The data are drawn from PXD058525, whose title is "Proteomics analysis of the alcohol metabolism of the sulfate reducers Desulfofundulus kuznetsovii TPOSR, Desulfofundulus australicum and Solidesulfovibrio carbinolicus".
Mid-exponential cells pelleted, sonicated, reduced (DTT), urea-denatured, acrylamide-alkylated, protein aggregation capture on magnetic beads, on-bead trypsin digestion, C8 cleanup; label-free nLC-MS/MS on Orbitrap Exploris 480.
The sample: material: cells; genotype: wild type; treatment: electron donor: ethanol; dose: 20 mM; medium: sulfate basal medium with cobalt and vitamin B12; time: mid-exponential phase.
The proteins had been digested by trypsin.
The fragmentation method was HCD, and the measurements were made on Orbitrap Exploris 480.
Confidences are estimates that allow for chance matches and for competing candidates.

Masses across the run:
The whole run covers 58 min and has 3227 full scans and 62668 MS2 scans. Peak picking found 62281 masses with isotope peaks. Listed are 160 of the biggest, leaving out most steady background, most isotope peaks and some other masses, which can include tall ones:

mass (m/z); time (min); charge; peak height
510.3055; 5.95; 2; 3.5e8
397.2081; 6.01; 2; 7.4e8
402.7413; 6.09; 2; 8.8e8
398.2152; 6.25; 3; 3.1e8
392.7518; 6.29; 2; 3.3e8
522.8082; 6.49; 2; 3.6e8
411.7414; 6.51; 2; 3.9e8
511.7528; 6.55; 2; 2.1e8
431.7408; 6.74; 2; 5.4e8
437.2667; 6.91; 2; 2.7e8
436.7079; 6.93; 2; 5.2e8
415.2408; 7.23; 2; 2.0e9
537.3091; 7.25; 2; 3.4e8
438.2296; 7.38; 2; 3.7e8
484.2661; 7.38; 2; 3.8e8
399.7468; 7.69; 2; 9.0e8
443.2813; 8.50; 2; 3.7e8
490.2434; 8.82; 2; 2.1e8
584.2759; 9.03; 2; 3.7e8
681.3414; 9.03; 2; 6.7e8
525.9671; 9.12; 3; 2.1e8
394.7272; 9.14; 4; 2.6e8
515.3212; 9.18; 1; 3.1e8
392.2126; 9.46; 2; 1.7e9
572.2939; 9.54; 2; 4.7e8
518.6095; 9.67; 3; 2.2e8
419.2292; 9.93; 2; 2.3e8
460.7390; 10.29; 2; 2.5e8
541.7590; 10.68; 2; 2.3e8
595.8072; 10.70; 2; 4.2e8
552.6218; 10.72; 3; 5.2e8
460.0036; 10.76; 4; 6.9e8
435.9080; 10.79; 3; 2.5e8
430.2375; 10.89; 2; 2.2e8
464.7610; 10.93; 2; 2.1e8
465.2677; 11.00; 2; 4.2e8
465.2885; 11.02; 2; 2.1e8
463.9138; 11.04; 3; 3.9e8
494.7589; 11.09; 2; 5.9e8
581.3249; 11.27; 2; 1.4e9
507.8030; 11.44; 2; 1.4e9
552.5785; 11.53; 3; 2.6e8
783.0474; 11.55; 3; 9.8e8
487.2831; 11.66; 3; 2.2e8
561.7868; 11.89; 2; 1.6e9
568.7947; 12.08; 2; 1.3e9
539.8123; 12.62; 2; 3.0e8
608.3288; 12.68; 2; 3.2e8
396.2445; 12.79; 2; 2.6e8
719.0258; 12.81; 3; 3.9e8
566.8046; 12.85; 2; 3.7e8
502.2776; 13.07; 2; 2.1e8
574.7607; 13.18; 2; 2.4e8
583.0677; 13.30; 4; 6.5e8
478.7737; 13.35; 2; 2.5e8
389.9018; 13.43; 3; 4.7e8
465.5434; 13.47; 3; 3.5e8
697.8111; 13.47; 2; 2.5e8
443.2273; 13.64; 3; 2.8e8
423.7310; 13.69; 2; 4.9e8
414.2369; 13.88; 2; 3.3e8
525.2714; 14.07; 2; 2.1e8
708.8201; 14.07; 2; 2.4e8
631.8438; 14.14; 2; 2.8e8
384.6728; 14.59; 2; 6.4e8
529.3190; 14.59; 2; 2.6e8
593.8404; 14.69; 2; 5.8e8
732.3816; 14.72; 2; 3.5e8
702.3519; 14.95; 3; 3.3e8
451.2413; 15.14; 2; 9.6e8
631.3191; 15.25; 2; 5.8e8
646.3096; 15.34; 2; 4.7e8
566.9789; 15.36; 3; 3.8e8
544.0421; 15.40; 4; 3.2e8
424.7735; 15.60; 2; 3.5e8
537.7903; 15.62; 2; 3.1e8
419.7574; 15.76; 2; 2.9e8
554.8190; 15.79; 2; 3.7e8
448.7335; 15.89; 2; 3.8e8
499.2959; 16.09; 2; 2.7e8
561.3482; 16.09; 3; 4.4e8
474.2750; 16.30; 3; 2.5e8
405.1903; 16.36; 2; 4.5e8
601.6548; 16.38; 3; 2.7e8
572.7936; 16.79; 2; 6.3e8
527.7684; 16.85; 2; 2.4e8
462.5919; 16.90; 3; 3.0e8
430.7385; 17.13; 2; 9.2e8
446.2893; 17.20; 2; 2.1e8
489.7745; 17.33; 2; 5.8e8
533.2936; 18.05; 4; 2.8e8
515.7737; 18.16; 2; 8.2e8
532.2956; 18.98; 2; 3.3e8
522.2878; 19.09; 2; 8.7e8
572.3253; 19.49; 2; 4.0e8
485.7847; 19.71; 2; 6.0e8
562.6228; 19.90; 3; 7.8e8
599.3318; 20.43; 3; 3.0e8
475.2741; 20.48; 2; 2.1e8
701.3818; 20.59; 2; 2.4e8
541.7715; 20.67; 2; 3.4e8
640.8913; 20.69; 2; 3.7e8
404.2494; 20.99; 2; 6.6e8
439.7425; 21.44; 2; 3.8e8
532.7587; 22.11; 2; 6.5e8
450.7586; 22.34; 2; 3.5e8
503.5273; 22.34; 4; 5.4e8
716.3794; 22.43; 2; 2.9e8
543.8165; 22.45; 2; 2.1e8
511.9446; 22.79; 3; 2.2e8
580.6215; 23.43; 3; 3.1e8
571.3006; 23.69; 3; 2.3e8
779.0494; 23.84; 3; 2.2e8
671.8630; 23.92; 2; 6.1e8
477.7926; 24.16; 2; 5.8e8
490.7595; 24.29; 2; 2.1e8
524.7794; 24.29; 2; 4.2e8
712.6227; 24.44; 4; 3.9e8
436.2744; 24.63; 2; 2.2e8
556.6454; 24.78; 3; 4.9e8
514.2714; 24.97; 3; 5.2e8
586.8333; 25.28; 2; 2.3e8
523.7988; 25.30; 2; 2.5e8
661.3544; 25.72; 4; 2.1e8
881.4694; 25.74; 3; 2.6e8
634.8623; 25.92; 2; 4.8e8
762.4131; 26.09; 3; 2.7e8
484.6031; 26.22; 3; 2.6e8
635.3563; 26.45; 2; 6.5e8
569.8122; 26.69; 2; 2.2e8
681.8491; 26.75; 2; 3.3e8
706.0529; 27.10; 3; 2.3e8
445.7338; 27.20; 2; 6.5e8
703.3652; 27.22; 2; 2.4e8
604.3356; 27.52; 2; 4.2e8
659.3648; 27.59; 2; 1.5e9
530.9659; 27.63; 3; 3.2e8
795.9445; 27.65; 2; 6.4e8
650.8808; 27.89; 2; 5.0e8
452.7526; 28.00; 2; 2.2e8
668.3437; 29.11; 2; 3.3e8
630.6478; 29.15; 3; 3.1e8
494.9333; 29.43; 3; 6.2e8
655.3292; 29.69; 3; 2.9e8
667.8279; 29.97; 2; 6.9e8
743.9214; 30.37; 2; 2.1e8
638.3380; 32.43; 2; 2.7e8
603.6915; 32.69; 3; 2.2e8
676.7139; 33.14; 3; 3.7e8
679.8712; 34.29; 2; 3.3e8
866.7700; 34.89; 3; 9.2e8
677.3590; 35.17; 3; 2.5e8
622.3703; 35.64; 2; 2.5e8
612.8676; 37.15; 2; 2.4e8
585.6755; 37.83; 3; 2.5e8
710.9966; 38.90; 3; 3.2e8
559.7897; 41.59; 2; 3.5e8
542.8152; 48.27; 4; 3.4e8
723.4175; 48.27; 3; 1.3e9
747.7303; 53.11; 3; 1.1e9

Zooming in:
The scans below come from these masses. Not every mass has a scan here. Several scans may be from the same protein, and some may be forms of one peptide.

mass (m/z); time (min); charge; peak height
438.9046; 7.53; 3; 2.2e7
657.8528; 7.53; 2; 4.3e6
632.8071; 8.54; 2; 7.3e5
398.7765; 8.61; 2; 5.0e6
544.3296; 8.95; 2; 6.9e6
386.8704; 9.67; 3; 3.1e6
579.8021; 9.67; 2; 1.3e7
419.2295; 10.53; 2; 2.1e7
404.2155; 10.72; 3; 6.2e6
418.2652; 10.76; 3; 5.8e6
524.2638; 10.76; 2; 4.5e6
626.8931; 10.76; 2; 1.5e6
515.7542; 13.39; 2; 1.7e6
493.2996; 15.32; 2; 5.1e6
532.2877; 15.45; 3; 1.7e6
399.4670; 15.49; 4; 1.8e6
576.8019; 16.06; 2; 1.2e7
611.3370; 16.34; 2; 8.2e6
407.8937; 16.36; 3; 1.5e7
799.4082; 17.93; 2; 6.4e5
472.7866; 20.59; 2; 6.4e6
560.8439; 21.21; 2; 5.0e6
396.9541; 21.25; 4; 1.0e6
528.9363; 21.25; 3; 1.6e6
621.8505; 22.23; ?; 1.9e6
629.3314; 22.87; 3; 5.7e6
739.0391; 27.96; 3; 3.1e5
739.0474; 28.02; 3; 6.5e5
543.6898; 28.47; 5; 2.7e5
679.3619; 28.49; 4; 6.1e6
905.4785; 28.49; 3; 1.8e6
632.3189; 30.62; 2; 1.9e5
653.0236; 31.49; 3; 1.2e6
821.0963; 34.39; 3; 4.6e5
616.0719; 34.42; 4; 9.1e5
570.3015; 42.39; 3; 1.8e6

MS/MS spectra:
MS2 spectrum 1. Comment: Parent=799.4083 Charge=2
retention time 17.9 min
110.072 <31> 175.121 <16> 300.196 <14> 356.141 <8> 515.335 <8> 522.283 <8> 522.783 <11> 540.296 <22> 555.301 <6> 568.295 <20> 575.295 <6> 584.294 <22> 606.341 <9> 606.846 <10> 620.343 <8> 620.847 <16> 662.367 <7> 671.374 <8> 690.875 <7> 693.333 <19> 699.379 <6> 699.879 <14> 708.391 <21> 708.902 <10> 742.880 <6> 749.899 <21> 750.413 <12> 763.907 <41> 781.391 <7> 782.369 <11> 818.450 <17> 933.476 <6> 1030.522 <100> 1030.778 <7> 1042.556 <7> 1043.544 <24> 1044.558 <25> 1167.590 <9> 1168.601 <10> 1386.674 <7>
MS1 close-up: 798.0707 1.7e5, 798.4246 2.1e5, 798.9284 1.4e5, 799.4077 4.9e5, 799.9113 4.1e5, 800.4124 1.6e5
Likeliest peptide: LVSMHPDSSEAGVIR (99%)
Source protein: Lon protease (lon, A0A4P6HPL7, Solidesulfovibrio carbinolicus)
Peaks accounted for: immonium H = 110.07; y1 = 175.12; b3 = 300.20; int(SMH) = 356.14; y5 = 515.34; b5 = 568.30; y11-H2O 2+ = 575.30; y11 2+ = 584.29; y13 2+ = 693.33; y14 2+ = 742.88; y8 = 818.45; y9 = 933.48; y10 = 1030.52; y11 = 1167.59; y11 iso1 = 1168.60

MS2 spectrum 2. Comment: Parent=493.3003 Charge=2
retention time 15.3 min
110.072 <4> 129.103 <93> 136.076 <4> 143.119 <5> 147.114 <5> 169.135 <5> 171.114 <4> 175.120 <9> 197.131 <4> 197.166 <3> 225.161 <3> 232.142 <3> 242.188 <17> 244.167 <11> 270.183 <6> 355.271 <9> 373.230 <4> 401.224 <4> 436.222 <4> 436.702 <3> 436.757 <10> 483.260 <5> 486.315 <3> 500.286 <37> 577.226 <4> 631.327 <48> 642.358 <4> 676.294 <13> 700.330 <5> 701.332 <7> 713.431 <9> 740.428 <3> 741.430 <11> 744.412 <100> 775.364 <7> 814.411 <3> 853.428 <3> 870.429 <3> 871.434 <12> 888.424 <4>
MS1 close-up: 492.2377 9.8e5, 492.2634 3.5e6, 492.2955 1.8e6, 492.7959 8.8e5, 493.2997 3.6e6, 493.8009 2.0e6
Likeliest peptide: LKIMPVER (98%)
Source protein: Lon protease (lon, A0A4P6HPL7, Solidesulfovibrio carbinolicus)
Peaks accounted for: int(PV-CO) = 169.14; y1 = 175.12; int(PV) = 197.13; b2-NH3 = 225.16; b2 = 242.19; b3 = 355.27; int(KIM) = 373.23; y7 2+ = 436.76; y4-NH3 = 483.26; b4 = 486.32; y4 = 500.29; y5 = 631.33; y6 = 744.41

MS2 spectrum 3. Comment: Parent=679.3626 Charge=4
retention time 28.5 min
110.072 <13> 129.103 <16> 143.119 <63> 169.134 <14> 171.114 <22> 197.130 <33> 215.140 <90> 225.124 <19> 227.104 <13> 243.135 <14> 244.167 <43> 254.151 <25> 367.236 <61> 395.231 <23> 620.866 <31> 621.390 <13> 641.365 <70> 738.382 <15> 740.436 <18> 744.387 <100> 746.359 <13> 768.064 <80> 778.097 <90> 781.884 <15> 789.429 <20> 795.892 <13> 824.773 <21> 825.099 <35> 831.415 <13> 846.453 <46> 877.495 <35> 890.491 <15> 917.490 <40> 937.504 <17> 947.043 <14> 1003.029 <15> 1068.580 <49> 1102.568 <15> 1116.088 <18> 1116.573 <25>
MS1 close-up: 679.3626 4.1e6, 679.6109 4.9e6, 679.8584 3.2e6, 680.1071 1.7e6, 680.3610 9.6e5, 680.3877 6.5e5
Likeliest peptide: ELGIAPEMFEKNDIHIHVPAGATPK (90%)
Source protein: Lon protease (lon, A0A4P6HPL7, Solidesulfovibrio carbinolicus)
Peaks accounted for: immonium H = 110.07; y1-H2O = 129.10; int(LG-CO) = 143.12; int(VP-CO) = 169.13; int(LG) = 171.11; int(VP) = 197.13; a2 = 215.14; b2-H2O = 225.12; int(PE) = 227.10; b2 = 243.14; y2 = 244.17; b4-H2O = 395.23; y12 2+ = 620.87; y7 = 641.37; y8 = 740.44; y20 3+ = 744.39; y21 3+ = 768.06; y23 3+ = 824.77; y9 = 877.50; y17 2+ = 937.50; y18 2+ = 1003.03
Apparently also in the isolation window: GVVNAAGPFADAIR (2+), giving y7 = 789.43; y8 = 846.45; y9 = 917.49; y11 = 1102.57

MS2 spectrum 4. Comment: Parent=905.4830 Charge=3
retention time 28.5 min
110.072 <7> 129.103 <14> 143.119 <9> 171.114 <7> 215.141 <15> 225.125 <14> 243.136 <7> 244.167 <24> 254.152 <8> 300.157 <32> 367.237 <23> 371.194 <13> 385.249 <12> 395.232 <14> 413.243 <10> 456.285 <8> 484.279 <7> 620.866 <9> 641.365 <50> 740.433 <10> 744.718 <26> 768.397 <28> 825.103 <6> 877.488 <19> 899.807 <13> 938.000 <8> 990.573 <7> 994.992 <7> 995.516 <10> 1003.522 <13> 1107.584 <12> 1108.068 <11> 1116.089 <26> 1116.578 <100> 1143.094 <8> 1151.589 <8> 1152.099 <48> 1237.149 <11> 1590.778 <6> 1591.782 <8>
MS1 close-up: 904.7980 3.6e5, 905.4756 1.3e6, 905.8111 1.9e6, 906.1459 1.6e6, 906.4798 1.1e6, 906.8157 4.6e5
Same neutral mass as scan 3, in a different charge state and at about the same time. Recurring here: that scan's b2, y2, y7, y8, y9 and y12 2+.
Likeliest peptide: ELGIAPEMFEKNDIHIHVPAGATPK (90%)
Source protein: Lon protease (lon, A0A4P6HPL7, Solidesulfovibrio carbinolicus)
Peaks accounted for: immonium H = 110.07; y1-H2O = 129.10; int(LG-CO) = 143.12; int(LG) = 171.11; a2 = 215.14; b2-H2O = 225.13; b2 = 243.14; y2 = 244.17; b3 = 300.16; a4 = 385.25; b4-H2O = 395.23; b4 = 413.24; a5 = 456.29; b5 = 484.28; y12 2+ = 620.87; y7 = 641.37; y8 = 740.43; y9 = 877.49; precursor-NH3 3+ = 899.81; y10 = 990.57; y21-NH3 2+ = 1143.09; y21 2+ = 1151.59

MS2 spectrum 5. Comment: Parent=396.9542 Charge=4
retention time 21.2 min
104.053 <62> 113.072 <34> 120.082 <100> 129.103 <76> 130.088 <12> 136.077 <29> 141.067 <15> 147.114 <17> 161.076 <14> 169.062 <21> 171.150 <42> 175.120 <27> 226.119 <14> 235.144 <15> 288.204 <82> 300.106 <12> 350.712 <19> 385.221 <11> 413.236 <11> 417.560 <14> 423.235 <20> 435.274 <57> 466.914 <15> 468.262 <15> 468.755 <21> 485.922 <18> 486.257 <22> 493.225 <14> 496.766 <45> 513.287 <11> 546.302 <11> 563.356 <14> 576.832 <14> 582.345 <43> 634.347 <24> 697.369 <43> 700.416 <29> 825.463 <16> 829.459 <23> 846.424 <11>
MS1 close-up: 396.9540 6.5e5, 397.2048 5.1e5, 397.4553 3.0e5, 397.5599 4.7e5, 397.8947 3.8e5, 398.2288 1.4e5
Likeliest peptide: EGMDKAQKDFFLR (99%)
Source protein: Lon protease (lon, A0A4P6HPL7, Solidesulfovibrio carbinolicus)
Peaks accounted for: immonium M = 104.05; immonium F = 120.08; b2-H2O = 169.06; y1 = 175.12; y2 = 288.20; b3-H2O = 300.11; y6 2+ = 413.24; y10 3+ = 423.24; y3 = 435.27; y11 3+ = 466.91; y7-H2O 2+ = 468.26; y7-NH3 2+ = 468.76; y12 3+ = 485.92; y12 3+ iso1 = 486.26; b9-H2O 2+ = 493.23; y9 2+ = 576.83; y4 = 582.35; y10 2+ = 634.35; y5 = 697.37; y6 = 825.46

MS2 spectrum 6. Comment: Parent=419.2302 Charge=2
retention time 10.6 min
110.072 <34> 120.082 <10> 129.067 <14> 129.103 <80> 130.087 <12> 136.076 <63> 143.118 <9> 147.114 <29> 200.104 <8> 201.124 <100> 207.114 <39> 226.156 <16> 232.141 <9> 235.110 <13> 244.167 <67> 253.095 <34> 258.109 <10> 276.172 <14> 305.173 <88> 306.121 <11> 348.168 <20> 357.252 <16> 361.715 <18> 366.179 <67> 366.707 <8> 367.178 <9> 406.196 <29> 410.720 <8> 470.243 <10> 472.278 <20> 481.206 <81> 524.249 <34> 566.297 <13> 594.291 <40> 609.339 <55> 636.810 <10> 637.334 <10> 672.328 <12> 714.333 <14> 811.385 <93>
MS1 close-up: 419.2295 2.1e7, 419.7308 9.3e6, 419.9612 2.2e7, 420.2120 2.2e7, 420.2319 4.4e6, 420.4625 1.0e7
Likeliest peptide: DIHDIPK (99%)
Source protein: Lon protease (lon, A0A4P6HPL7, Solidesulfovibrio carbinolicus)
Peaks accounted for: immonium H = 110.07; y1-H2O = 129.10; y1-NH3 = 130.09; y1 = 147.11; a2 = 201.12; y2-H2O = 226.16; y2 = 244.17; int(HD) = 253.10; y5 2+ = 305.17; b3-H2O = 348.17; y3 = 357.25; y6 2+ = 361.72; b3 = 366.18; precursor-NH3 2+ = 410.72; y4 = 472.28; b4 = 481.21; a5 = 566.30; b5 = 594.29; y5 = 609.34

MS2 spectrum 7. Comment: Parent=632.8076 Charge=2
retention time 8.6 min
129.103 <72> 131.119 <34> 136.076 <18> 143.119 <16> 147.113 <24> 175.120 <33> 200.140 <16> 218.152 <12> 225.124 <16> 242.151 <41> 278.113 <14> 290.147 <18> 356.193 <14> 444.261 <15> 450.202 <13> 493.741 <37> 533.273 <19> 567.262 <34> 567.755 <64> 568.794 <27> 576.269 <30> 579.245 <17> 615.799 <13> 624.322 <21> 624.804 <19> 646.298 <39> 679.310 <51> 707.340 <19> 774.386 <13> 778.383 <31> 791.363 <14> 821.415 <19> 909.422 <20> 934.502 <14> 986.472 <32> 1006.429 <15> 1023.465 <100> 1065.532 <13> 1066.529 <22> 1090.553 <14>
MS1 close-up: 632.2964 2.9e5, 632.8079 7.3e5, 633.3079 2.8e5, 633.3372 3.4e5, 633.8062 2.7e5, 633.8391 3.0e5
Likeliest peptide: IQNMAKEGMDK (99%)
Source protein: Lon protease (lon, A0A4P6HPL7, Solidesulfovibrio carbinolicus)
Peaks accounted for: y1-H2O = 129.10; y1 = 147.11; int(AK) = 200.14; b2-NH3 = 225.12; b2 = 242.15; b3 = 356.19; y4 = 450.20; y10-H2O 2+ = 567.26; y10-NH3 2+ = 567.76; y10 2+ = 576.27; y5 = 579.25; y6 = 707.34; y7 = 778.38; y8 = 909.42; y9-NH3 = 1006.43; y9 = 1023.47

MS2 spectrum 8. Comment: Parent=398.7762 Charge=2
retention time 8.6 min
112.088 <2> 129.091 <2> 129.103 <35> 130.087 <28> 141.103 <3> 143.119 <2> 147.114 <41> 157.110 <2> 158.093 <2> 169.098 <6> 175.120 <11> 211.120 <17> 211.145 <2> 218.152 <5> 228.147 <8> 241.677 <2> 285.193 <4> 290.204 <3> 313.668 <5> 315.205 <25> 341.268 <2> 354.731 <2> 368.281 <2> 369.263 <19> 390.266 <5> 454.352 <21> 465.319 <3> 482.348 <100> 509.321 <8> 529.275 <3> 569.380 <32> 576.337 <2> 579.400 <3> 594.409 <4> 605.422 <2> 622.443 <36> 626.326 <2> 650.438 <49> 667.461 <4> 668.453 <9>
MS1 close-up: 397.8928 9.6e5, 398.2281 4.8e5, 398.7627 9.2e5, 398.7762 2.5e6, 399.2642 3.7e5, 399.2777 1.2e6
Likeliest peptide: RVIIPAK (95%)
Source protein: Lon protease (lon, A0A4P6HPL7, Solidesulfovibrio carbinolicus)
Peaks accounted for: immonium R-NH3 = 112.09; y1-H2O = 129.10; y1-NH3 = 130.09; int(PA-CO) = 141.10; y1 = 147.11; int(PA) = 169.10; int(IP) = 211.15; y2 = 218.15; b4 2+ = 241.68; b5 2+ = 290.20; y3 = 315.21; a3 = 341.27; b3 = 369.26; precursor-NH3 2+ = 390.27; a4 = 454.35; b4-NH3 = 465.32; b4 = 482.35; b5 = 579.40; a6 = 622.44; b6 = 650.44

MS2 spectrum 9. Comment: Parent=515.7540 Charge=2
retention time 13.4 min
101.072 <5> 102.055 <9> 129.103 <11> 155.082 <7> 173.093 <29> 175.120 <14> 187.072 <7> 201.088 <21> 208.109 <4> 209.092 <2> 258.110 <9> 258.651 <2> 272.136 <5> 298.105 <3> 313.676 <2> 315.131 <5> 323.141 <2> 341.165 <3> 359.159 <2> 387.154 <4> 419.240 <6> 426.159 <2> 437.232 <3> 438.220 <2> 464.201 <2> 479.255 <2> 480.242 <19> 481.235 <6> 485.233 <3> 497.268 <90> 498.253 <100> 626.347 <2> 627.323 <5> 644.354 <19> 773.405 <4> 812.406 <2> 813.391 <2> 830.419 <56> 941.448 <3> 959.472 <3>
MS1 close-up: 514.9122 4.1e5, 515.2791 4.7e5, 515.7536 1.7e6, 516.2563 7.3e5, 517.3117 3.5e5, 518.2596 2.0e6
Likeliest peptide: AEGEQPPFR (99%)
Source protein: Lon protease (lon, A0A4P6HPL7, Solidesulfovibrio carbinolicus)
Peaks accounted for: immonium Q = 101.07; immonium E = 102.06; a2 = 173.09; y1 = 175.12; int(EG) = 187.07; b2 = 201.09; b3 = 258.11; y4 2+ = 258.65; int(GEQ) = 315.13; a4 = 359.16; b4 = 387.15; y3 = 419.24; y5-NH3 = 627.32; y5 = 644.35; y6 = 773.41; y7-H2O = 812.41; y7-NH3 = 813.39; y7 = 830.42; y8-H2O = 941.45; y8 = 959.47

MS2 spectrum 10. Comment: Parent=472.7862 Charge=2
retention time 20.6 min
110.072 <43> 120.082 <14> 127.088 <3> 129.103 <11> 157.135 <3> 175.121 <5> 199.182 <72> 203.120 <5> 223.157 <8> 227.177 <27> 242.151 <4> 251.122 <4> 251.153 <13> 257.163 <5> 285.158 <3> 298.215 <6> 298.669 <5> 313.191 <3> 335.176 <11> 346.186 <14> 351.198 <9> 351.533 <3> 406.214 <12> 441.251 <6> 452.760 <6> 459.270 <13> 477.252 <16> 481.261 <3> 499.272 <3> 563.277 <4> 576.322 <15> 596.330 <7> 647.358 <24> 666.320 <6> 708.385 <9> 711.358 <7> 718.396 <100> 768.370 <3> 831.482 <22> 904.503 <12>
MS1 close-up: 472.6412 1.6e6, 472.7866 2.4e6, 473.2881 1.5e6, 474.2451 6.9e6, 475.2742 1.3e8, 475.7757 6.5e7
Likeliest peptide: ILAAVAAGMK (99%)
Source protein: Lon protease (lon, A0A4P6HPL7, Solidesulfovibrio carbinolicus)
Peaks accounted for: y1-H2O = 129.10; a2 = 199.18; b2 = 227.18; int(AAV) = 242.15; b3 = 298.22; int(AAVA) = 313.19; y3 = 335.18; y4 = 406.21; y5 = 477.25; y6 = 576.32; y7 = 647.36; y8 = 718.40; y9 = 831.48

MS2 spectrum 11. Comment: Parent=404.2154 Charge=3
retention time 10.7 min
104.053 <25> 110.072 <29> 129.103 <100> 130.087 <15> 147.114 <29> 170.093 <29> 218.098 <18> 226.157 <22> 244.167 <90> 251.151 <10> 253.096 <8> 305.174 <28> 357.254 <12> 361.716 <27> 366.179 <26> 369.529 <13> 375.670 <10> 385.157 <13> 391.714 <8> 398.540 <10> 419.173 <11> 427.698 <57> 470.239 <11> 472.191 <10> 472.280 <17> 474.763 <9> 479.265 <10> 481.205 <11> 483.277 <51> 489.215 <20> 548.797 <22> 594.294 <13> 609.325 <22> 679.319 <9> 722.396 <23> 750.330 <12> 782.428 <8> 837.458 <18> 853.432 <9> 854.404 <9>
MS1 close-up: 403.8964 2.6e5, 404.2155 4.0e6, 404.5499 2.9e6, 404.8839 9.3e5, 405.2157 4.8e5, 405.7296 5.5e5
Against scan 6, the neutral mass is about 373.18 Da heavier. Shared peaks include scan 6's y1, y2, y3, y4, y5 2+ and y6 2+.
Likeliest peptide: NMKDIHDIPK (99%)
Source protein: Lon protease (lon, A0A4P6HPL7, Solidesulfovibrio carbinolicus)
Peaks accounted for: immonium M = 104.05; immonium H = 110.07; y1-H2O = 129.10; y1-NH3 = 130.09; y1 = 147.11; a2 = 218.10; y2-H2O = 226.16; y2 = 244.17; int(IH) = 251.15; int(HD) = 253.10; y5 2+ = 305.17; y3 = 357.25; y6 2+ = 361.72; int(DIH) = 366.18; precursor-NH3 3+ = 398.54; b7 2+ = 427.70; b4-NH3 = 472.19; y4 = 472.28; y8-NH3 2+ = 474.76; int(IHDI) = 479.27; int(DIHD) = 481.21; y8 2+ = 483.28; b4 = 489.22; y9 2+ = 548.80; y7 = 837.46

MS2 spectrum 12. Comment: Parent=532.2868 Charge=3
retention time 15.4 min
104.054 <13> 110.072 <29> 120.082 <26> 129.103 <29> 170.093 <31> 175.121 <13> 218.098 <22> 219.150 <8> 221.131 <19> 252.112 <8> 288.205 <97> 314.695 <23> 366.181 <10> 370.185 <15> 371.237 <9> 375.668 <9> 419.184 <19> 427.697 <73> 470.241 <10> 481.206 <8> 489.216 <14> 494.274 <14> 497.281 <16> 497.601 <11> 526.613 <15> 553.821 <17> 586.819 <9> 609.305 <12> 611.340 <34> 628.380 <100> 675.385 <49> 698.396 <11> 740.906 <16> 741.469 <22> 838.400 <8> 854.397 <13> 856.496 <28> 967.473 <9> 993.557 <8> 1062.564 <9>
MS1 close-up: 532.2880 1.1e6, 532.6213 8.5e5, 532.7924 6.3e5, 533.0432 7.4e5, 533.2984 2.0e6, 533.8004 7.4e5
Relative to scan 11, this peptide measures about 384.21 Da heavier. The peaks in common include that scan's b4 and b7 2+. Moved by the same mass, divided by the ion's charge: that scan's y2 to 628.38 (y5 here), y3 to 741.47 (y6 here), y4 to 856.50 (y7 here), y5 2+ to 497.28 (y8 2+ here), y6 2+ to 553.82 (y9 2+ here).
Likeliest peptide: NMKDIHDIPKDLR (99%)
Source protein: Lon protease (lon, A0A4P6HPL7, Solidesulfovibrio carbinolicus)
Peaks accounted for: immonium M = 104.05; immonium H = 110.07; y1 = 175.12; a2 = 218.10; y2 = 288.21; y5 2+ = 314.70; int(DIH) = 366.18; b6 2+ = 370.19; y6 2+ = 371.24; b7-NH3 2+ = 419.18; b7 2+ = 427.70; int(DIHD) = 481.21; b4 = 489.22; y12 3+ = 494.27; y8 2+ = 497.28; precursor-NH3 3+ = 526.61; y9 2+ = 553.82; y10 2+ = 611.34; y5 = 628.38; y11 2+ = 675.39; y12 2+ = 740.91; y6 = 741.47; b7 = 854.40; y7 = 856.50; b8 = 967.47; y8 = 993.56

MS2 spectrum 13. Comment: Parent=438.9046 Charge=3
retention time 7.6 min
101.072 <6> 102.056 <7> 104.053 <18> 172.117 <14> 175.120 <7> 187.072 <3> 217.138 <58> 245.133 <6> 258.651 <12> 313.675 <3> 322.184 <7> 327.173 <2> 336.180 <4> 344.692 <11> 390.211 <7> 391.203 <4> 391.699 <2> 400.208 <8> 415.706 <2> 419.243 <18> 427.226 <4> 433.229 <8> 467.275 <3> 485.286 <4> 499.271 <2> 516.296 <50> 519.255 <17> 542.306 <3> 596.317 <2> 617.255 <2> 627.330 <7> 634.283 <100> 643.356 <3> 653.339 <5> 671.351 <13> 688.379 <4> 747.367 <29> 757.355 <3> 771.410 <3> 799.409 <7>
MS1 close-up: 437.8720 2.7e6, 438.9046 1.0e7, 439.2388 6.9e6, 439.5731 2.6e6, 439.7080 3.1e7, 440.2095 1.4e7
Compared with scan 9, this peptide measures about 284.20 Da heavier. The peaks in common include scan 9's y1, y3 and y4 2+. Shifted by that mass: scan 9's b2 to 485.29 (b4 here), b3 to 542.31 (b5 here), b4 to 671.35 (b6 here).
Likeliest peptide: RKAEGEQPPFR (99%)
Source protein: Lon protease (lon, A0A4P6HPL7, Solidesulfovibrio carbinolicus)
Peaks accounted for: immonium Q = 101.07; immonium E = 102.06; y1 = 175.12; y4 2+ = 258.65; b6-H2O 2+ = 327.17; b6 2+ = 336.18; b7-H2O 2+ = 391.20; b7-NH3 2+ = 391.70; b7 2+ = 400.21; y3 = 419.24; precursor-NH3 3+ = 433.23; b4-H2O = 467.28; b4 = 485.29; y4-NH3 = 499.27; y4 = 516.30; b5 = 542.31; y5-NH3 = 627.33; a6 = 643.36; b6-H2O = 653.34; b6 = 671.35; a7 = 771.41; b7 = 799.41
Apparently also in the isolation window: MIDESQR (2+), giving b2 = 245.13; y3 = 390.21; y4 = 519.26; y5 = 634.28; y6 = 747.37

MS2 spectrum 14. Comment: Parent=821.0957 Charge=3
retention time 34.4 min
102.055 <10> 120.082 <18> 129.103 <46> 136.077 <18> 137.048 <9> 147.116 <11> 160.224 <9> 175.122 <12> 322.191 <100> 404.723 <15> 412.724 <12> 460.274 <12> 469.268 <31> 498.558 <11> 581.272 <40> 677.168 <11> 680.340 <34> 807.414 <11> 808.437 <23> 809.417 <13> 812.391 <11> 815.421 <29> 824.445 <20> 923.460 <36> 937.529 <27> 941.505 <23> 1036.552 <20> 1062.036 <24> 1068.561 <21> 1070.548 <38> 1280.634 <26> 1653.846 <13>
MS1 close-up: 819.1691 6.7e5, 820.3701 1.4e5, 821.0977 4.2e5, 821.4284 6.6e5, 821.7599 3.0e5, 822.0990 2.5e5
Likeliest peptide: QAGTRNPVIMLDEIDKVGSDFR (99%)
Source protein: Lon protease (lon, A0A4P6HPL7, Solidesulfovibrio carbinolicus)
Peaks accounted for: immonium E = 102.06; immonium F = 120.08; y1 = 175.12; y2 = 322.19; y7 2+ = 404.72; b8 2+ = 412.72; b9 2+ = 469.27; y5 = 581.27; y6 = 680.34; b8-NH3 = 807.41; y7 = 808.44; precursor-NH3 3+ = 815.42; b8 = 824.45; y8 = 923.46; b9 = 937.53; y9 = 1036.55; b20-NH3 2+ = 1062.04; b10 = 1068.56; b20 2+ = 1070.55; y11 = 1280.63; b15 = 1653.85

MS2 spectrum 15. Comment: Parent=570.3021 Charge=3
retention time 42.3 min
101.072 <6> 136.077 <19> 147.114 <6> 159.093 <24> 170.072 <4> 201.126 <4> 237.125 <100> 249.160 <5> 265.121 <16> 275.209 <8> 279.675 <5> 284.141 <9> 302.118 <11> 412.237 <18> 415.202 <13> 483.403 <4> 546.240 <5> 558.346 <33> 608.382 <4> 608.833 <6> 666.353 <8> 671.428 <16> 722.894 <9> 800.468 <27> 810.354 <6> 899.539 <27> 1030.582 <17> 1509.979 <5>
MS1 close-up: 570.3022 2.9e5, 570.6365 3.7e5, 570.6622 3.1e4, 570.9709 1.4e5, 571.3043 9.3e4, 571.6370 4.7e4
Likeliest peptide: TYLDWMVELPWKK (99%)
Source protein: Lon protease (lon, A0A4P6HPL7, Solidesulfovibrio carbinolicus)
Peaks accounted for: immonium Y = 136.08; y1 = 147.11; immonium W = 159.09; a2 = 237.13; b2 = 265.12; y2 = 275.21; y4 2+ = 279.68; int(PW) = 284.14; int(DW) = 302.12; int(PWK) = 412.24; int(LDW) = 415.20; int(LDWM) = 546.24; y4 = 558.35; y9 2+ = 608.83; y10 2+ = 666.35; y5 = 671.43; y11 2+ = 722.89; y6 = 800.47; b6 = 810.35; y7 = 899.54; y8 = 1030.58

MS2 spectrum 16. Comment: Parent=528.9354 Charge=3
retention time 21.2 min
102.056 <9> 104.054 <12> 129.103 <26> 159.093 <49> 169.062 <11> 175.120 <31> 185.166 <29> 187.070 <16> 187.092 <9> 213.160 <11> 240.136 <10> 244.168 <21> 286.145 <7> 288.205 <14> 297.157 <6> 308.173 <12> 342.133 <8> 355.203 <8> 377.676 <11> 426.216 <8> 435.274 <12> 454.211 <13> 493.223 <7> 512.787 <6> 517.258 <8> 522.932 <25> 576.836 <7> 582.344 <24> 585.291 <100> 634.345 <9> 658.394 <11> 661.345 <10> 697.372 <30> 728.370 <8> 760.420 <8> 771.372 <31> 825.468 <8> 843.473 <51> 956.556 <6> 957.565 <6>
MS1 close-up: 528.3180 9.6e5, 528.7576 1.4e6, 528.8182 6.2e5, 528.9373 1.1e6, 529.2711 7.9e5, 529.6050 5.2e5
The same neutral mass as scan 5, in a different charge state and at about the same time. Recurring here: that scan's y1, y2, y3, y4, y5, y6, y9 2+ and y10 2+.
Likeliest peptide: EGMDKAQKDFFLR (99%)
Source protein: Lon protease (lon, A0A4P6HPL7, Solidesulfovibrio carbinolicus)
Peaks accounted for: a1 = 102.06; immonium M = 104.05; b2-H2O = 169.06; y1 = 175.12; b2 = 187.07; y2 = 288.21; y3 = 435.27; b9-H2O 2+ = 493.22; y8 2+ = 512.79; precursor-H2O 3+ = 522.93; y9 2+ = 576.84; y4 = 582.34; y10 2+ = 634.35; y5 = 697.37; y12 2+ = 728.37; y6 = 825.47

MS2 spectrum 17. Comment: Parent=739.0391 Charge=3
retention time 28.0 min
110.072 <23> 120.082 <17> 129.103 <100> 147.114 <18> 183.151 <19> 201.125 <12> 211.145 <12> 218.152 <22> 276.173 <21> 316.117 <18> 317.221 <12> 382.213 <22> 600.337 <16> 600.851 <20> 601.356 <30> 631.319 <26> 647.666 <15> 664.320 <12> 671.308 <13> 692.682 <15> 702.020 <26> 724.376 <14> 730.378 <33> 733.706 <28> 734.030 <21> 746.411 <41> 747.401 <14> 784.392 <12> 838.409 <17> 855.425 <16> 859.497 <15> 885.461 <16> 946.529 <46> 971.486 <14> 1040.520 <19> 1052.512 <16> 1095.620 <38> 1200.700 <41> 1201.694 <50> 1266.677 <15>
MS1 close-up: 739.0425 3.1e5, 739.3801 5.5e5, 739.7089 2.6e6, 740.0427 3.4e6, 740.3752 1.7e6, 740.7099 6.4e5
Likeliest peptide: QIEENGLAAEDVSLSDQVVAK (90%)
Source protein: Lon protease (lon, A0A4P6HPL7, Solidesulfovibrio carbinolicus)
Peaks accounted for: y1-H2O = 129.10; y1 = 147.11; y2-NH3 = 201.13; y2 = 218.15; int(AED) = 316.12; y3 = 317.22; b6 = 671.31; y7 = 746.41; b7 = 784.39; b8-NH3 = 838.41; b8 = 855.43; y8 = 859.50; y9 = 946.53

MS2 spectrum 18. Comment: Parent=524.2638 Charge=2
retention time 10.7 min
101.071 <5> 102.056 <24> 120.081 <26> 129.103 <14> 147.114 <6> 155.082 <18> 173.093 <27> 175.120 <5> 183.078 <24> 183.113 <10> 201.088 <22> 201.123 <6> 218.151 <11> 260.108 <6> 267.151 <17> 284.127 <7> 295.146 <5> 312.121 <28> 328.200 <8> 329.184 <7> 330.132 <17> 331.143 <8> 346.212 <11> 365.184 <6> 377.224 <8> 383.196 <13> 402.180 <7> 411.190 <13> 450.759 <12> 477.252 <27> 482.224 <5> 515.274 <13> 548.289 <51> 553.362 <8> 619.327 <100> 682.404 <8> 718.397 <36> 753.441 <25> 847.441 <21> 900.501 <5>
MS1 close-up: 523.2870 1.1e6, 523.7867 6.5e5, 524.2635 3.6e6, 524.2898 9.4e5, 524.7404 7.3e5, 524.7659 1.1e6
Likeliest peptide: EAEVAAMQAK (99%)
Source protein: Lon protease (lon, A0A4P6HPL7, Solidesulfovibrio carbinolicus)
Peaks accounted for: immonium Q = 101.07; a1 = 102.06; y1-H2O = 129.10; y1 = 147.11; a2 = 173.09; b2-H2O = 183.08; b2 = 201.09; y2-NH3 = 201.12; y2 = 218.15; int(MQ) = 260.11; b3-H2O = 312.12; y3-H2O = 328.20; y3-NH3 = 329.18; b3 = 330.13; int(AMQ) = 331.14; y3 = 346.21; int(AAMQ) = 402.18; b4-H2O = 411.19; y4 = 477.25; b5-H2O = 482.22; y5 = 548.29; y6 = 619.33; y7 = 718.40; y8 = 847.44

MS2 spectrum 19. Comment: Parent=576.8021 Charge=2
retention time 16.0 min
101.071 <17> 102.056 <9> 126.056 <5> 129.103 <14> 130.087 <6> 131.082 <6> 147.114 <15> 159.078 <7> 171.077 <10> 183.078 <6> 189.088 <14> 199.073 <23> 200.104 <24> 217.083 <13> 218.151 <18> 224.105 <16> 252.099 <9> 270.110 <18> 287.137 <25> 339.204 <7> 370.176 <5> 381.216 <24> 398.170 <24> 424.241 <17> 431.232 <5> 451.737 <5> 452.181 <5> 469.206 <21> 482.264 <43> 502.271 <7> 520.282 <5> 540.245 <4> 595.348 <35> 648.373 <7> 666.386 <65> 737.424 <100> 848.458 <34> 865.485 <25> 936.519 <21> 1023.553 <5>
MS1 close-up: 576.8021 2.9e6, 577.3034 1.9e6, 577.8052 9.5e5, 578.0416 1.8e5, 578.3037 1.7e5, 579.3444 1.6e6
Likeliest peptide: ESAQAALTYAK (99%)
Source protein: Lon protease (lon, A0A4P6HPL7, Solidesulfovibrio carbinolicus)
Peaks accounted for: immonium Q = 101.07; a1 = 102.06; y1-H2O = 129.10; y1-NH3 = 130.09; int(SA-CO) = 131.08; y1 = 147.11; int(SA) = 159.08; a2 = 189.09; b2-H2O = 199.07; int(AQ) = 200.10; b2 = 217.08; y2 = 218.15; b3-H2O = 270.11; int(SAQ) = 287.14; y3 = 381.22; b4-H2O = 398.17; y8-H2O 2+ = 424.24; b5-H2O = 469.21; y4 = 482.26; b6-H2O = 540.25; y5 = 595.35; y6-H2O = 648.37; y6 = 666.39; y7 = 737.42; y8-NH3 = 848.46; y8 = 865.49; y9 = 936.52; y10 = 1023.55

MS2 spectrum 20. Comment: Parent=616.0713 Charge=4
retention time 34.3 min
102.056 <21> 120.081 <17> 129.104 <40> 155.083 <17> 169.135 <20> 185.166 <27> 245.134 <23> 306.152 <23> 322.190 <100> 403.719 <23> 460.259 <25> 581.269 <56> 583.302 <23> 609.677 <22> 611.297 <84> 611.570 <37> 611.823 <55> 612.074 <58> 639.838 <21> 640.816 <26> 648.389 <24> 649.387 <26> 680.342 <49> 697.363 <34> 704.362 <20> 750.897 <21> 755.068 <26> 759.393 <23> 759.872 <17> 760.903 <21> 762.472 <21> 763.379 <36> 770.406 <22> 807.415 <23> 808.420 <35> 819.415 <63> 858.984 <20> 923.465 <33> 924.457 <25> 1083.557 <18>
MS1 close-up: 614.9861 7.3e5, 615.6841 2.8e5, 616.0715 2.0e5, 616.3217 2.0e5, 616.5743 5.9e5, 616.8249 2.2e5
Same neutral mass as scan 14, in a different charge state and at about the same time. Shared peaks include that scan's y2, y5, y6 and y8.
Likeliest peptide: QAGTRNPVIMLDEIDKVGSDFR (90%)
Source protein: Lon protease (lon, A0A4P6HPL7, Solidesulfovibrio carbinolicus)
Peaks accounted for: immonium E = 102.06; immonium F = 120.08; int(IM) = 245.13; b6-NH3 2+ = 306.15; y2 = 322.19; b8-H2O 2+ = 403.72; b9-H2O 2+ = 460.26; y5 = 581.27; y10 2+ = 583.30; b6-NH3 = 611.30; precursor-H2O 4+ = 611.57; precursor-NH3 4+ = 611.82; precursor-NH3 4+ iso1 = 612.07; b12-H2O 2+ = 639.84; y11 2+ = 640.82; y6 = 680.34; y12 2+ = 697.36; b13-H2O 2+ = 704.36; b14-H2O 2+ = 760.90; b8-NH3 = 807.42; y14 2+ = 819.42; y8 = 923.47

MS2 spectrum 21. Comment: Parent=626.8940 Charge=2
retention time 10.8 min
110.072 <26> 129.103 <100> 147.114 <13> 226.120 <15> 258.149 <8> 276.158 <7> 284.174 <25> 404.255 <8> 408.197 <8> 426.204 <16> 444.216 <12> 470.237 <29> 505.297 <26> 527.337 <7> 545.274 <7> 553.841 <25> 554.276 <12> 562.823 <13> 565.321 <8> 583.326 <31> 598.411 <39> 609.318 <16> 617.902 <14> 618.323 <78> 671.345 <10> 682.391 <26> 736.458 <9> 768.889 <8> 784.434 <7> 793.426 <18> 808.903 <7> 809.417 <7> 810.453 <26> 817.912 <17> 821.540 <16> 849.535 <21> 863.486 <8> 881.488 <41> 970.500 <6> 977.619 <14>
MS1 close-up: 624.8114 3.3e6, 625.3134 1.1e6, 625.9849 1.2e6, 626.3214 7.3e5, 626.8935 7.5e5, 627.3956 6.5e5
Likeliest peptide: GRVLPVGGIKEK (90%)
Source protein: Lon protease (lon, A0A4P6HPL7, Solidesulfovibrio carbinolicus)
Peaks accounted for: y1-H2O = 129.10; y1 = 147.11; y2-H2O = 258.15; y2 = 276.16; y3 = 404.26; b11 2+ = 553.84; precursor-H2O 2+ = 617.90; b8 = 736.46; a9 = 821.54; b9 = 849.54; b10 = 977.62

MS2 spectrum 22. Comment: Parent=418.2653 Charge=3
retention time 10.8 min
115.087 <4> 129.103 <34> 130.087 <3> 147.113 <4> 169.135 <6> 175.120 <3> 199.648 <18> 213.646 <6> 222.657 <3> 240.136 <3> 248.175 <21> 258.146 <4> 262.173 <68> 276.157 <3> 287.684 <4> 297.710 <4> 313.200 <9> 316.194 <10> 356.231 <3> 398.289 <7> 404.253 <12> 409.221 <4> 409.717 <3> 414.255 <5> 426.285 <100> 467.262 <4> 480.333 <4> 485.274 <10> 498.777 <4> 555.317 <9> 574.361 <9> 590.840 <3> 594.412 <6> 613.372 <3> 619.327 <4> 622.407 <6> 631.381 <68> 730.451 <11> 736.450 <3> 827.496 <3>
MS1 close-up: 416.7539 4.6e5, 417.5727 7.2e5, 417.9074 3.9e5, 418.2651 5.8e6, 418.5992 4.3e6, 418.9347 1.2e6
The same neutral mass as scan 21, at another charge and at about the same time. Shared peaks include that scan's b8, y1, y2 and y3.
Likeliest peptide: GRVLPVGGIKEK (99%)
Source protein: Lon protease (lon, A0A4P6HPL7, Solidesulfovibrio carbinolicus)
Peaks accounted for: y1-H2O = 129.10; y1-NH3 = 130.09; y1 = 147.11; b4 2+ = 213.65; y2-H2O = 258.15; b5 2+ = 262.17; y2 = 276.16; y5 2+ = 287.68; b3 = 313.20; y6 2+ = 316.19; int(GGIK) = 356.23; a4 = 398.29; y3 = 404.25; y8 2+ = 414.26; b4 = 426.29; y5 = 574.36; a6 = 594.41; y6-H2O = 613.37; b6 = 622.41; y6 = 631.38; y7 = 730.45; b8 = 736.45; y8 = 827.50

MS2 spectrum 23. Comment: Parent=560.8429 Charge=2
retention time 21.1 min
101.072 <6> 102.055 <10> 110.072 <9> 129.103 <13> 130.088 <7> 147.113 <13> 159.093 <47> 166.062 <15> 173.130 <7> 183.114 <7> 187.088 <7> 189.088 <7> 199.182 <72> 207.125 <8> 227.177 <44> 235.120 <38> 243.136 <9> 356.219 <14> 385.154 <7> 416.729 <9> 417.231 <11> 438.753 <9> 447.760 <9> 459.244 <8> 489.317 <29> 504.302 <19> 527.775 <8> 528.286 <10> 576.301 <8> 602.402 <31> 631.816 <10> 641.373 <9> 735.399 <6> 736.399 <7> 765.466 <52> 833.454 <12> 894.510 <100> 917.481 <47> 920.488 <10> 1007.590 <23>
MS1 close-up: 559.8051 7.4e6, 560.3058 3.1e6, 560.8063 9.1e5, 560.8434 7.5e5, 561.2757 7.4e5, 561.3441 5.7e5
Likeliest peptide: ILEYLSVRK (99%)
Source protein: Lon protease (lon, A0A4P6HPL7, Solidesulfovibrio carbinolicus)
Peaks accounted for: immonium E = 102.06; y1-H2O = 129.10; y1-NH3 = 130.09; y1 = 147.11; a2 = 199.18; b2 = 227.18; int(LE) = 243.14; b3 = 356.22; y7-H2O 2+ = 438.75; y7 2+ = 447.76; y4 = 489.32; y8 2+ = 504.30; y5 = 602.40; y6 = 765.47; y7 = 894.51; y8 = 1007.59

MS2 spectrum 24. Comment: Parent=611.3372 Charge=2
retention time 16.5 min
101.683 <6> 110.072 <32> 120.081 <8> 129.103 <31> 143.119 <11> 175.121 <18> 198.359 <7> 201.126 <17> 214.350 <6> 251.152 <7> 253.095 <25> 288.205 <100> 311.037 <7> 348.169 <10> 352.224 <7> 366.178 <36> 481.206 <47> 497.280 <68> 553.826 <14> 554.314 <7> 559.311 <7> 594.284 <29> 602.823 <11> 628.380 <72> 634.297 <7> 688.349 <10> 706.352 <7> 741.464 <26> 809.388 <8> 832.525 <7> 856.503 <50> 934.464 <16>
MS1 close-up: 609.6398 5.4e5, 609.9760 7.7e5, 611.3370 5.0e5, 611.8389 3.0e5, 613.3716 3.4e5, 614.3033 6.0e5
Relative to scan 12, the neutral mass is about 373.18 Da lighter. Shared peaks include scan 12's y1, y2, y5, y6, y7, y8 2+ and y9 2+. Shifted by that mass: that scan's b8 to 594.28 (b5 here).
Likeliest peptide: DIHDIPKDLR (99%)
Source protein: Lon protease (lon, A0A4P6HPL7, Solidesulfovibrio carbinolicus)
Peaks accounted for: immonium H = 110.07; y1 = 175.12; a2 = 201.13; int(IH) = 251.15; int(HD) = 253.10; y2 = 288.21; b3-H2O = 348.17; b3 = 366.18; b4 = 481.21; y8 2+ = 497.28; y9 2+ = 553.83; b5 = 594.28; precursor-NH3 2+ = 602.82; y5 = 628.38; y6 = 741.46; y7 = 856.50; b8 = 934.46

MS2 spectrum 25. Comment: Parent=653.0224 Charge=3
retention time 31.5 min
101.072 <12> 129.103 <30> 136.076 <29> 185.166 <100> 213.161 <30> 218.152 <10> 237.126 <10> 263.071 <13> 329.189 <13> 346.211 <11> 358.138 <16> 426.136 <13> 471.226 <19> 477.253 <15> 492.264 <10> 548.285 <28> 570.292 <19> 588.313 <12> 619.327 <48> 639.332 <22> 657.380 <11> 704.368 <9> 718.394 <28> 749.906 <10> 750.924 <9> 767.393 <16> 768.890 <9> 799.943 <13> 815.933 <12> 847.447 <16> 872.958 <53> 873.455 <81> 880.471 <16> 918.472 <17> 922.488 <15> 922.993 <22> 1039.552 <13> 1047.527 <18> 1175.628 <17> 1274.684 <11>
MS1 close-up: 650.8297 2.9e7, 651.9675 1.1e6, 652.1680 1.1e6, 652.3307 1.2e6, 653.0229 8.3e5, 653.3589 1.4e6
Relative to scan 18, the neutral mass is about 909.53 Da heavier. The peaks in common include scan 18's y2, y3, y4, y5, y6, y7 and y8.
Likeliest peptide: LVNDQLVKEAEVAAMQAK (99%)
Source protein: Lon protease (lon, A0A4P6HPL7, Solidesulfovibrio carbinolicus)
Peaks accounted for: immonium Q = 101.07; y1-H2O = 129.10; a2 = 185.17; b2 = 213.16; y2 = 218.15; y3 = 346.21; int(NDQ) = 358.14; int(NDQL) = 471.23; y4 = 477.25; y5 = 548.29; b5 = 570.29; y11 2+ = 588.31; y6 = 619.33; y7 = 718.39; y14-NH3 2+ = 749.91; y15 2+ = 815.93; y8 = 847.45; y16 2+ = 872.96; y16 2+ iso1 = 873.46; y9 = 918.47; y17 2+ = 922.49; y17 2+ iso1 = 922.99; y10 = 1047.53; y11 = 1175.63; y12 = 1274.68

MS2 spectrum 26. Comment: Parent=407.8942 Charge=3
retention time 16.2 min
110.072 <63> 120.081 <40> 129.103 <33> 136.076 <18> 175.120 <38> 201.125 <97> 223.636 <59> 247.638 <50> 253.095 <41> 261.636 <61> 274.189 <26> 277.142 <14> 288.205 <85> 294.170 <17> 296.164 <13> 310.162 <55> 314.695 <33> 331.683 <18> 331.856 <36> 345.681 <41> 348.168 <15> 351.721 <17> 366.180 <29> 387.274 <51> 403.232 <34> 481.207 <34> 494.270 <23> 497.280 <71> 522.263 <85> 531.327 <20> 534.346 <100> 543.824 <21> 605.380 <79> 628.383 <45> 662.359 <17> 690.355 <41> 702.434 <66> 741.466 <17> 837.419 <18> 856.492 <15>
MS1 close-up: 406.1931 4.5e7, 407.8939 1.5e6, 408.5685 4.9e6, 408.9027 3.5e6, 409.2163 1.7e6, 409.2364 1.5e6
Same neutral mass as scan 24, at another charge and at about the same time. Shared peaks include scan 24's b3, b4, y1, y2, y5, y6, y7 and y8 2+.
Likeliest peptide: DIHDIPKDLR (99%)
Source protein: Lon protease (lon, A0A4P6HPL7, Solidesulfovibrio carbinolicus)
Peaks accounted for: immonium H = 110.07; y1 = 175.12; a2 = 201.13; y2 = 288.21; y5 2+ = 314.70; y8 3+ = 331.86; b3-H2O = 348.17; b3 = 366.18; y3 = 403.23; b4 = 481.21; y8 2+ = 497.28; y4 = 531.33; y5 = 628.38; y6 = 741.47; y7 = 856.49
Apparently also in the isolation window: HRPMPAFIVR (3+), giving y2 = 274.19; b2 = 294.17; y3 = 387.27; b4 = 522.26; y4 = 534.35; y5 = 605.38; b6 = 690.36; y6 = 702.43; b7 = 837.42

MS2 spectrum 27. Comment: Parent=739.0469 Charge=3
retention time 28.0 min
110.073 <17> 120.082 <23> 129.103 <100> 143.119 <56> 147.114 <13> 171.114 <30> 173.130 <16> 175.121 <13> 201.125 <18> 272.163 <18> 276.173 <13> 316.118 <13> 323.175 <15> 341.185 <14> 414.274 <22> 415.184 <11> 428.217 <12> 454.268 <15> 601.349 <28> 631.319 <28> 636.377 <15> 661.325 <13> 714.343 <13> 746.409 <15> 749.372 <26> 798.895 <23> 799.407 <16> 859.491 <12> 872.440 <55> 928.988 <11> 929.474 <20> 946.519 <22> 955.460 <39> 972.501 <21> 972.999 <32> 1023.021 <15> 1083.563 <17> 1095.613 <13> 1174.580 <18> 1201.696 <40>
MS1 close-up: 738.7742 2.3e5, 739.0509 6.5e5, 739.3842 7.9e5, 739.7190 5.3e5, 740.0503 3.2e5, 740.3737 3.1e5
Same precursor as scan 17 and at about the same time. The peaks in common include scan 17's y1, y7, y8 and y9.
Likeliest peptide: QIEENGLAAEDVSLSDQVVAK (60%)
Source protein: Lon protease (lon, A0A4P6HPL7, Solidesulfovibrio carbinolicus), if the peptide is right
Peaks accounted for: y1-H2O = 129.10; y1 = 147.11; y2-NH3 = 201.13; y7 = 746.41; y8 = 859.49; y9 = 946.52

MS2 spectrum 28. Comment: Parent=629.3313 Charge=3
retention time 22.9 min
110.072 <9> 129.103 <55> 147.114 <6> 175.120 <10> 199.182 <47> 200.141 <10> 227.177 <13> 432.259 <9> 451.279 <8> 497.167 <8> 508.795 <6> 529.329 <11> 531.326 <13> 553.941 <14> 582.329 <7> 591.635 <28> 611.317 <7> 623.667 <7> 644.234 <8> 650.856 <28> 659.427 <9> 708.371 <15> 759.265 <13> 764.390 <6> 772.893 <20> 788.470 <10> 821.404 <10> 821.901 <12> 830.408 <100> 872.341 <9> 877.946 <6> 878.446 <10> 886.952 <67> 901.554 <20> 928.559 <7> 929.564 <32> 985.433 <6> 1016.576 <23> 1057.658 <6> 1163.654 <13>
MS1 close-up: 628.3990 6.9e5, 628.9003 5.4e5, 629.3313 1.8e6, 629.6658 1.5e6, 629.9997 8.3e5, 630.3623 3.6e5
Likeliest peptide: ILDEDHFDLEKVKER (99%)
Source protein: Lon protease (lon, A0A4P6HPL7, Solidesulfovibrio carbinolicus)
Peaks accounted for: immonium H = 110.07; y1 = 175.12; a2 = 199.18; b2 = 227.18; y3 = 432.26; y7 2+ = 451.28; int(DEDH) = 497.17; y8 2+ = 508.80; y4 = 531.33; y13 3+ = 553.94; y9 2+ = 582.33; y14 3+ = 591.64; y10 2+ = 650.86; y5 = 659.43; y11 2+ = 708.37; y12-NH3 2+ = 764.39; y12 2+ = 772.89; y6 = 788.47; y13-H2O 2+ = 821.40; y13-NH3 2+ = 821.90; y13 2+ = 830.41; y14-H2O 2+ = 877.95; y14-NH3 2+ = 878.45; y14 2+ = 886.95; y7 = 901.55; b8 = 985.43; y8 = 1016.58; y9 = 1163.65

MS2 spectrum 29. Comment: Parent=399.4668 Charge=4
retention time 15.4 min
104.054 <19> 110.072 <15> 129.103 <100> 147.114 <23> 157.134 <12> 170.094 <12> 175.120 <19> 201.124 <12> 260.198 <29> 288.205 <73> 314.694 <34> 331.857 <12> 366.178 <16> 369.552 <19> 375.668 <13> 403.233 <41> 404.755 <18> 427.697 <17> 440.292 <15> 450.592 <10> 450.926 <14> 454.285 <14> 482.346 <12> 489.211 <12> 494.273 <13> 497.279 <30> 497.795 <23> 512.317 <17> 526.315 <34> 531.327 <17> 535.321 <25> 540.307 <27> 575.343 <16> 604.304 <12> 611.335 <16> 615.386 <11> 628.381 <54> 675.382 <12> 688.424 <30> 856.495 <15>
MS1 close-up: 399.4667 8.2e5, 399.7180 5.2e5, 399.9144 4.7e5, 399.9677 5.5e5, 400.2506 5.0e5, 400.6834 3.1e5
The same neutral mass as scan 12, at another charge and at about the same time. The peaks in common include that scan's y2, y5, y5 2+, y7, y8 2+, y10 2+, y11 2+ and y12 3+.
Likeliest peptide: NMKDIHDIPKDLR (99%)
Source protein: Lon protease (lon, A0A4P6HPL7, Solidesulfovibrio carbinolicus)
Peaks accounted for: immonium M = 104.05; immonium H = 110.07; y1 = 175.12; y2 = 288.21; y5 2+ = 314.69; y8 3+ = 331.86; int(DIH) = 366.18; y9 3+ = 369.55; y3 = 403.23; b7 2+ = 427.70; y11 3+ = 450.59; y11 3+ iso1 = 450.93; b4 = 489.21; y12 3+ = 494.27; y8 2+ = 497.28; y4 = 531.33; y10 2+ = 611.34; y5 = 628.38; y11 2+ = 675.38; y7 = 856.50

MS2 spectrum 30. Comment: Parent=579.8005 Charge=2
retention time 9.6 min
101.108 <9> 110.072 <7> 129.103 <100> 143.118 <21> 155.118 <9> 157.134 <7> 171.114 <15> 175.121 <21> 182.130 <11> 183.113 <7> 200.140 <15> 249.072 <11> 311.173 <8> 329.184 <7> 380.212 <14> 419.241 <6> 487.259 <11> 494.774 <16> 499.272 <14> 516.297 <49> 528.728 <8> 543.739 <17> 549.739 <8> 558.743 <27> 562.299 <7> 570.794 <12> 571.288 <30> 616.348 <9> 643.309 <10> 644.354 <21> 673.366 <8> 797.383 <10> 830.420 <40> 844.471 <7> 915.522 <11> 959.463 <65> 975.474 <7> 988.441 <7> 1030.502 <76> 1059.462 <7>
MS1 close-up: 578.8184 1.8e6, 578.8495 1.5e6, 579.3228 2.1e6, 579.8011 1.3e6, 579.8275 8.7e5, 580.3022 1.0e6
Compared with scan 9, the neutral mass is about 128.09 Da heavier. The peaks in common include that scan's y1, y3, y5, y7 and y8. Shifted by that mass: scan 9's b2 to 329.18 (b3 here).
Likeliest peptide: KAEGEQPPFR (99%)
Source protein: Lon protease (lon, A0A4P6HPL7, Solidesulfovibrio carbinolicus)
Peaks accounted for: a1 = 101.11; y1 = 175.12; b2-H2O = 182.13; b2-NH3 = 183.11; b2 = 200.14; b3-H2O = 311.17; b3 = 329.18; y3 = 419.24; y4-NH3 = 499.27; y4 = 516.30; precursor-H2O 2+ = 570.79; precursor-NH3 2+ = 571.29; b6 = 643.31; y5 = 644.35; y7 = 830.42; y8 = 959.46; y9 = 1030.50

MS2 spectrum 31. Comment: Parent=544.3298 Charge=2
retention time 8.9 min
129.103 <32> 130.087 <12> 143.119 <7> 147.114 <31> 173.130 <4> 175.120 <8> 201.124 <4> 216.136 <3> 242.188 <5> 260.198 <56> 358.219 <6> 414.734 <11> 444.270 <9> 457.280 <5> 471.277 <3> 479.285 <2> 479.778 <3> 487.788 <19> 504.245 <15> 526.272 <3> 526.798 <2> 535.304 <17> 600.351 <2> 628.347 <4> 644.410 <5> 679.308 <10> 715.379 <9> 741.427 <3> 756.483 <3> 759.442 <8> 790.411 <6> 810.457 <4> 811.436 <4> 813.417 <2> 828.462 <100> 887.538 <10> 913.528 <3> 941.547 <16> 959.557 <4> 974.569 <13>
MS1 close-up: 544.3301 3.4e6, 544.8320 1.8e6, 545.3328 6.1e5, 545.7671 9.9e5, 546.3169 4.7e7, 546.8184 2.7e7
Likeliest peptide: LSKDRLDIK (99%)
Source protein: Lon protease (lon, A0A4P6HPL7, Solidesulfovibrio carbinolicus)
Peaks accounted for: y1-H2O = 129.10; y1-NH3 = 130.09; y1 = 147.11; a2 = 173.13; b2 = 201.12; int(SK) = 216.14; y2-H2O = 242.19; y2 = 260.20; b7 2+ = 414.73; y7 2+ = 444.27; b8 2+ = 471.28; y8 2+ = 487.79; b5 = 600.35; y5 = 644.41; y6-H2O = 741.43; y6 = 759.44; b7-H2O = 810.46; b7-NH3 = 811.44; b7 = 828.46; y7 = 887.54; b8 = 941.55; y8 = 974.57

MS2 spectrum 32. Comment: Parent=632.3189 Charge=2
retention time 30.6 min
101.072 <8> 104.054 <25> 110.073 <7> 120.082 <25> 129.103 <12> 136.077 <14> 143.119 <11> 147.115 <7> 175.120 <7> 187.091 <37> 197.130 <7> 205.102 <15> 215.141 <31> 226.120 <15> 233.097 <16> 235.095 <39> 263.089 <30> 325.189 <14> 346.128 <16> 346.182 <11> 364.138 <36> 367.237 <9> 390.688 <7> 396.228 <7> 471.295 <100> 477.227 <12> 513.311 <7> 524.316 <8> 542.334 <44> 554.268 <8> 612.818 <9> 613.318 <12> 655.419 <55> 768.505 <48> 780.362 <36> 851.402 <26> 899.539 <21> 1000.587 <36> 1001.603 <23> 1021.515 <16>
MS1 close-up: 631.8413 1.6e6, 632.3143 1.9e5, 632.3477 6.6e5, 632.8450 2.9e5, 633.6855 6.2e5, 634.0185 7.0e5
Likeliest peptide: ELGIAPEMFEK (90%)
Source protein: Lon protease (lon, A0A4P6HPL7, Solidesulfovibrio carbinolicus)
Peaks accounted for: immonium M = 104.05; immonium F = 120.08; y1-H2O = 129.10; y1 = 147.12; a2 = 215.14; y6 2+ = 390.69; y4 = 554.27; y6 = 780.36; y7 = 851.40; y9 = 1021.52
Apparently also in the isolation window: MMTMLLAPQVK (2+), giving b2 = 263.09; b3 = 364.14; y4 = 471.30; y5 = 542.33; y6 = 655.42; y7 = 768.51

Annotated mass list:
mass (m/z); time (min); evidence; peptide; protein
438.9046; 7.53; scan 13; RKAEGEQPPFR; lon
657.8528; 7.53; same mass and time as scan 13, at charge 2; RKAEGEQPPFR; lon
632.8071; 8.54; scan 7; IQNMAKEGMDK; lon
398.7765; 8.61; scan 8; RVIIPAK; lon
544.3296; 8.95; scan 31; LSKDRLDIK; lon
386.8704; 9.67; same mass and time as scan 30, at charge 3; KAEGEQPPFR; lon
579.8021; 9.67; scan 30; KAEGEQPPFR; lon
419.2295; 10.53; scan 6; DIHDIPK; lon
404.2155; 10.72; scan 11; NMKDIHDIPK; lon
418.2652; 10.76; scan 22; GRVLPVGGIKEK; lon
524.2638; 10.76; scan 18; EAEVAAMQAK; lon
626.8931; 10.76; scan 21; GRVLPVGGIKEK; lon
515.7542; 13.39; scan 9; AEGEQPPFR; lon
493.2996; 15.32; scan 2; LKIMPVER; lon
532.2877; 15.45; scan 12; NMKDIHDIPKDLR; lon
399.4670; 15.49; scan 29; NMKDIHDIPKDLR; lon
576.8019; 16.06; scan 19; ESAQAALTYAK; lon
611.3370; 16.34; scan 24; DIHDIPKDLR; lon
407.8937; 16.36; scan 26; DIHDIPKDLR; lon
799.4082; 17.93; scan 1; LVSMHPDSSEAGVIR; lon
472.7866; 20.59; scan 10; ILAAVAAGMK; lon
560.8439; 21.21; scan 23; ILEYLSVRK; lon
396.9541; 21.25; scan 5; EGMDKAQKDFFLR; lon
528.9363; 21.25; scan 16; EGMDKAQKDFFLR; lon
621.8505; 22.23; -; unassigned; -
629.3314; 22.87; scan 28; ILDEDHFDLEKVKER; lon
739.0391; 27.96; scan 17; QIEENGLAAEDVSLSDQVVAK; lon
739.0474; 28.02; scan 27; QIEENGLAAEDVSLSDQVVAK (uncertain); lon, if the peptide is right
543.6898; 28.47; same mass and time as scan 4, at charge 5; ELGIAPEMFEKNDIHIHVPAGATPK; lon
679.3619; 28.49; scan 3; ELGIAPEMFEKNDIHIHVPAGATPK; lon
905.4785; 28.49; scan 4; ELGIAPEMFEKNDIHIHVPAGATPK; lon
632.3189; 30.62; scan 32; ELGIAPEMFEK; lon
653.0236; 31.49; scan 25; LVNDQLVKEAEVAAMQAK; lon
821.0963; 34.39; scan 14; QAGTRNPVIMLDEIDKVGSDFR; lon
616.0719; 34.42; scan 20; QAGTRNPVIMLDEIDKVGSDFR; lon
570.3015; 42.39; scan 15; TYLDWMVELPWKK; lon

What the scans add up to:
- Scans 1, 2, 3, 4, 5, 6, 7, 8, 9, 10, 11, 12, 13, 14, 15, 16, 17, 18, 19, 20, 21, 22, 23, 24, 25, 26, 28, 29, 30, 31 and 32: 25 peptides of Lon protease (lon, A0A4P6HPL7, Solidesulfovibrio carbinolicus). These scans cover residues 225-261, 308-344, 349-372, 442-463, 541-561, 589-599, 666-676, 681-705, 741-782 and 785-792 of its 808 residues. Scan 27 may belong here too.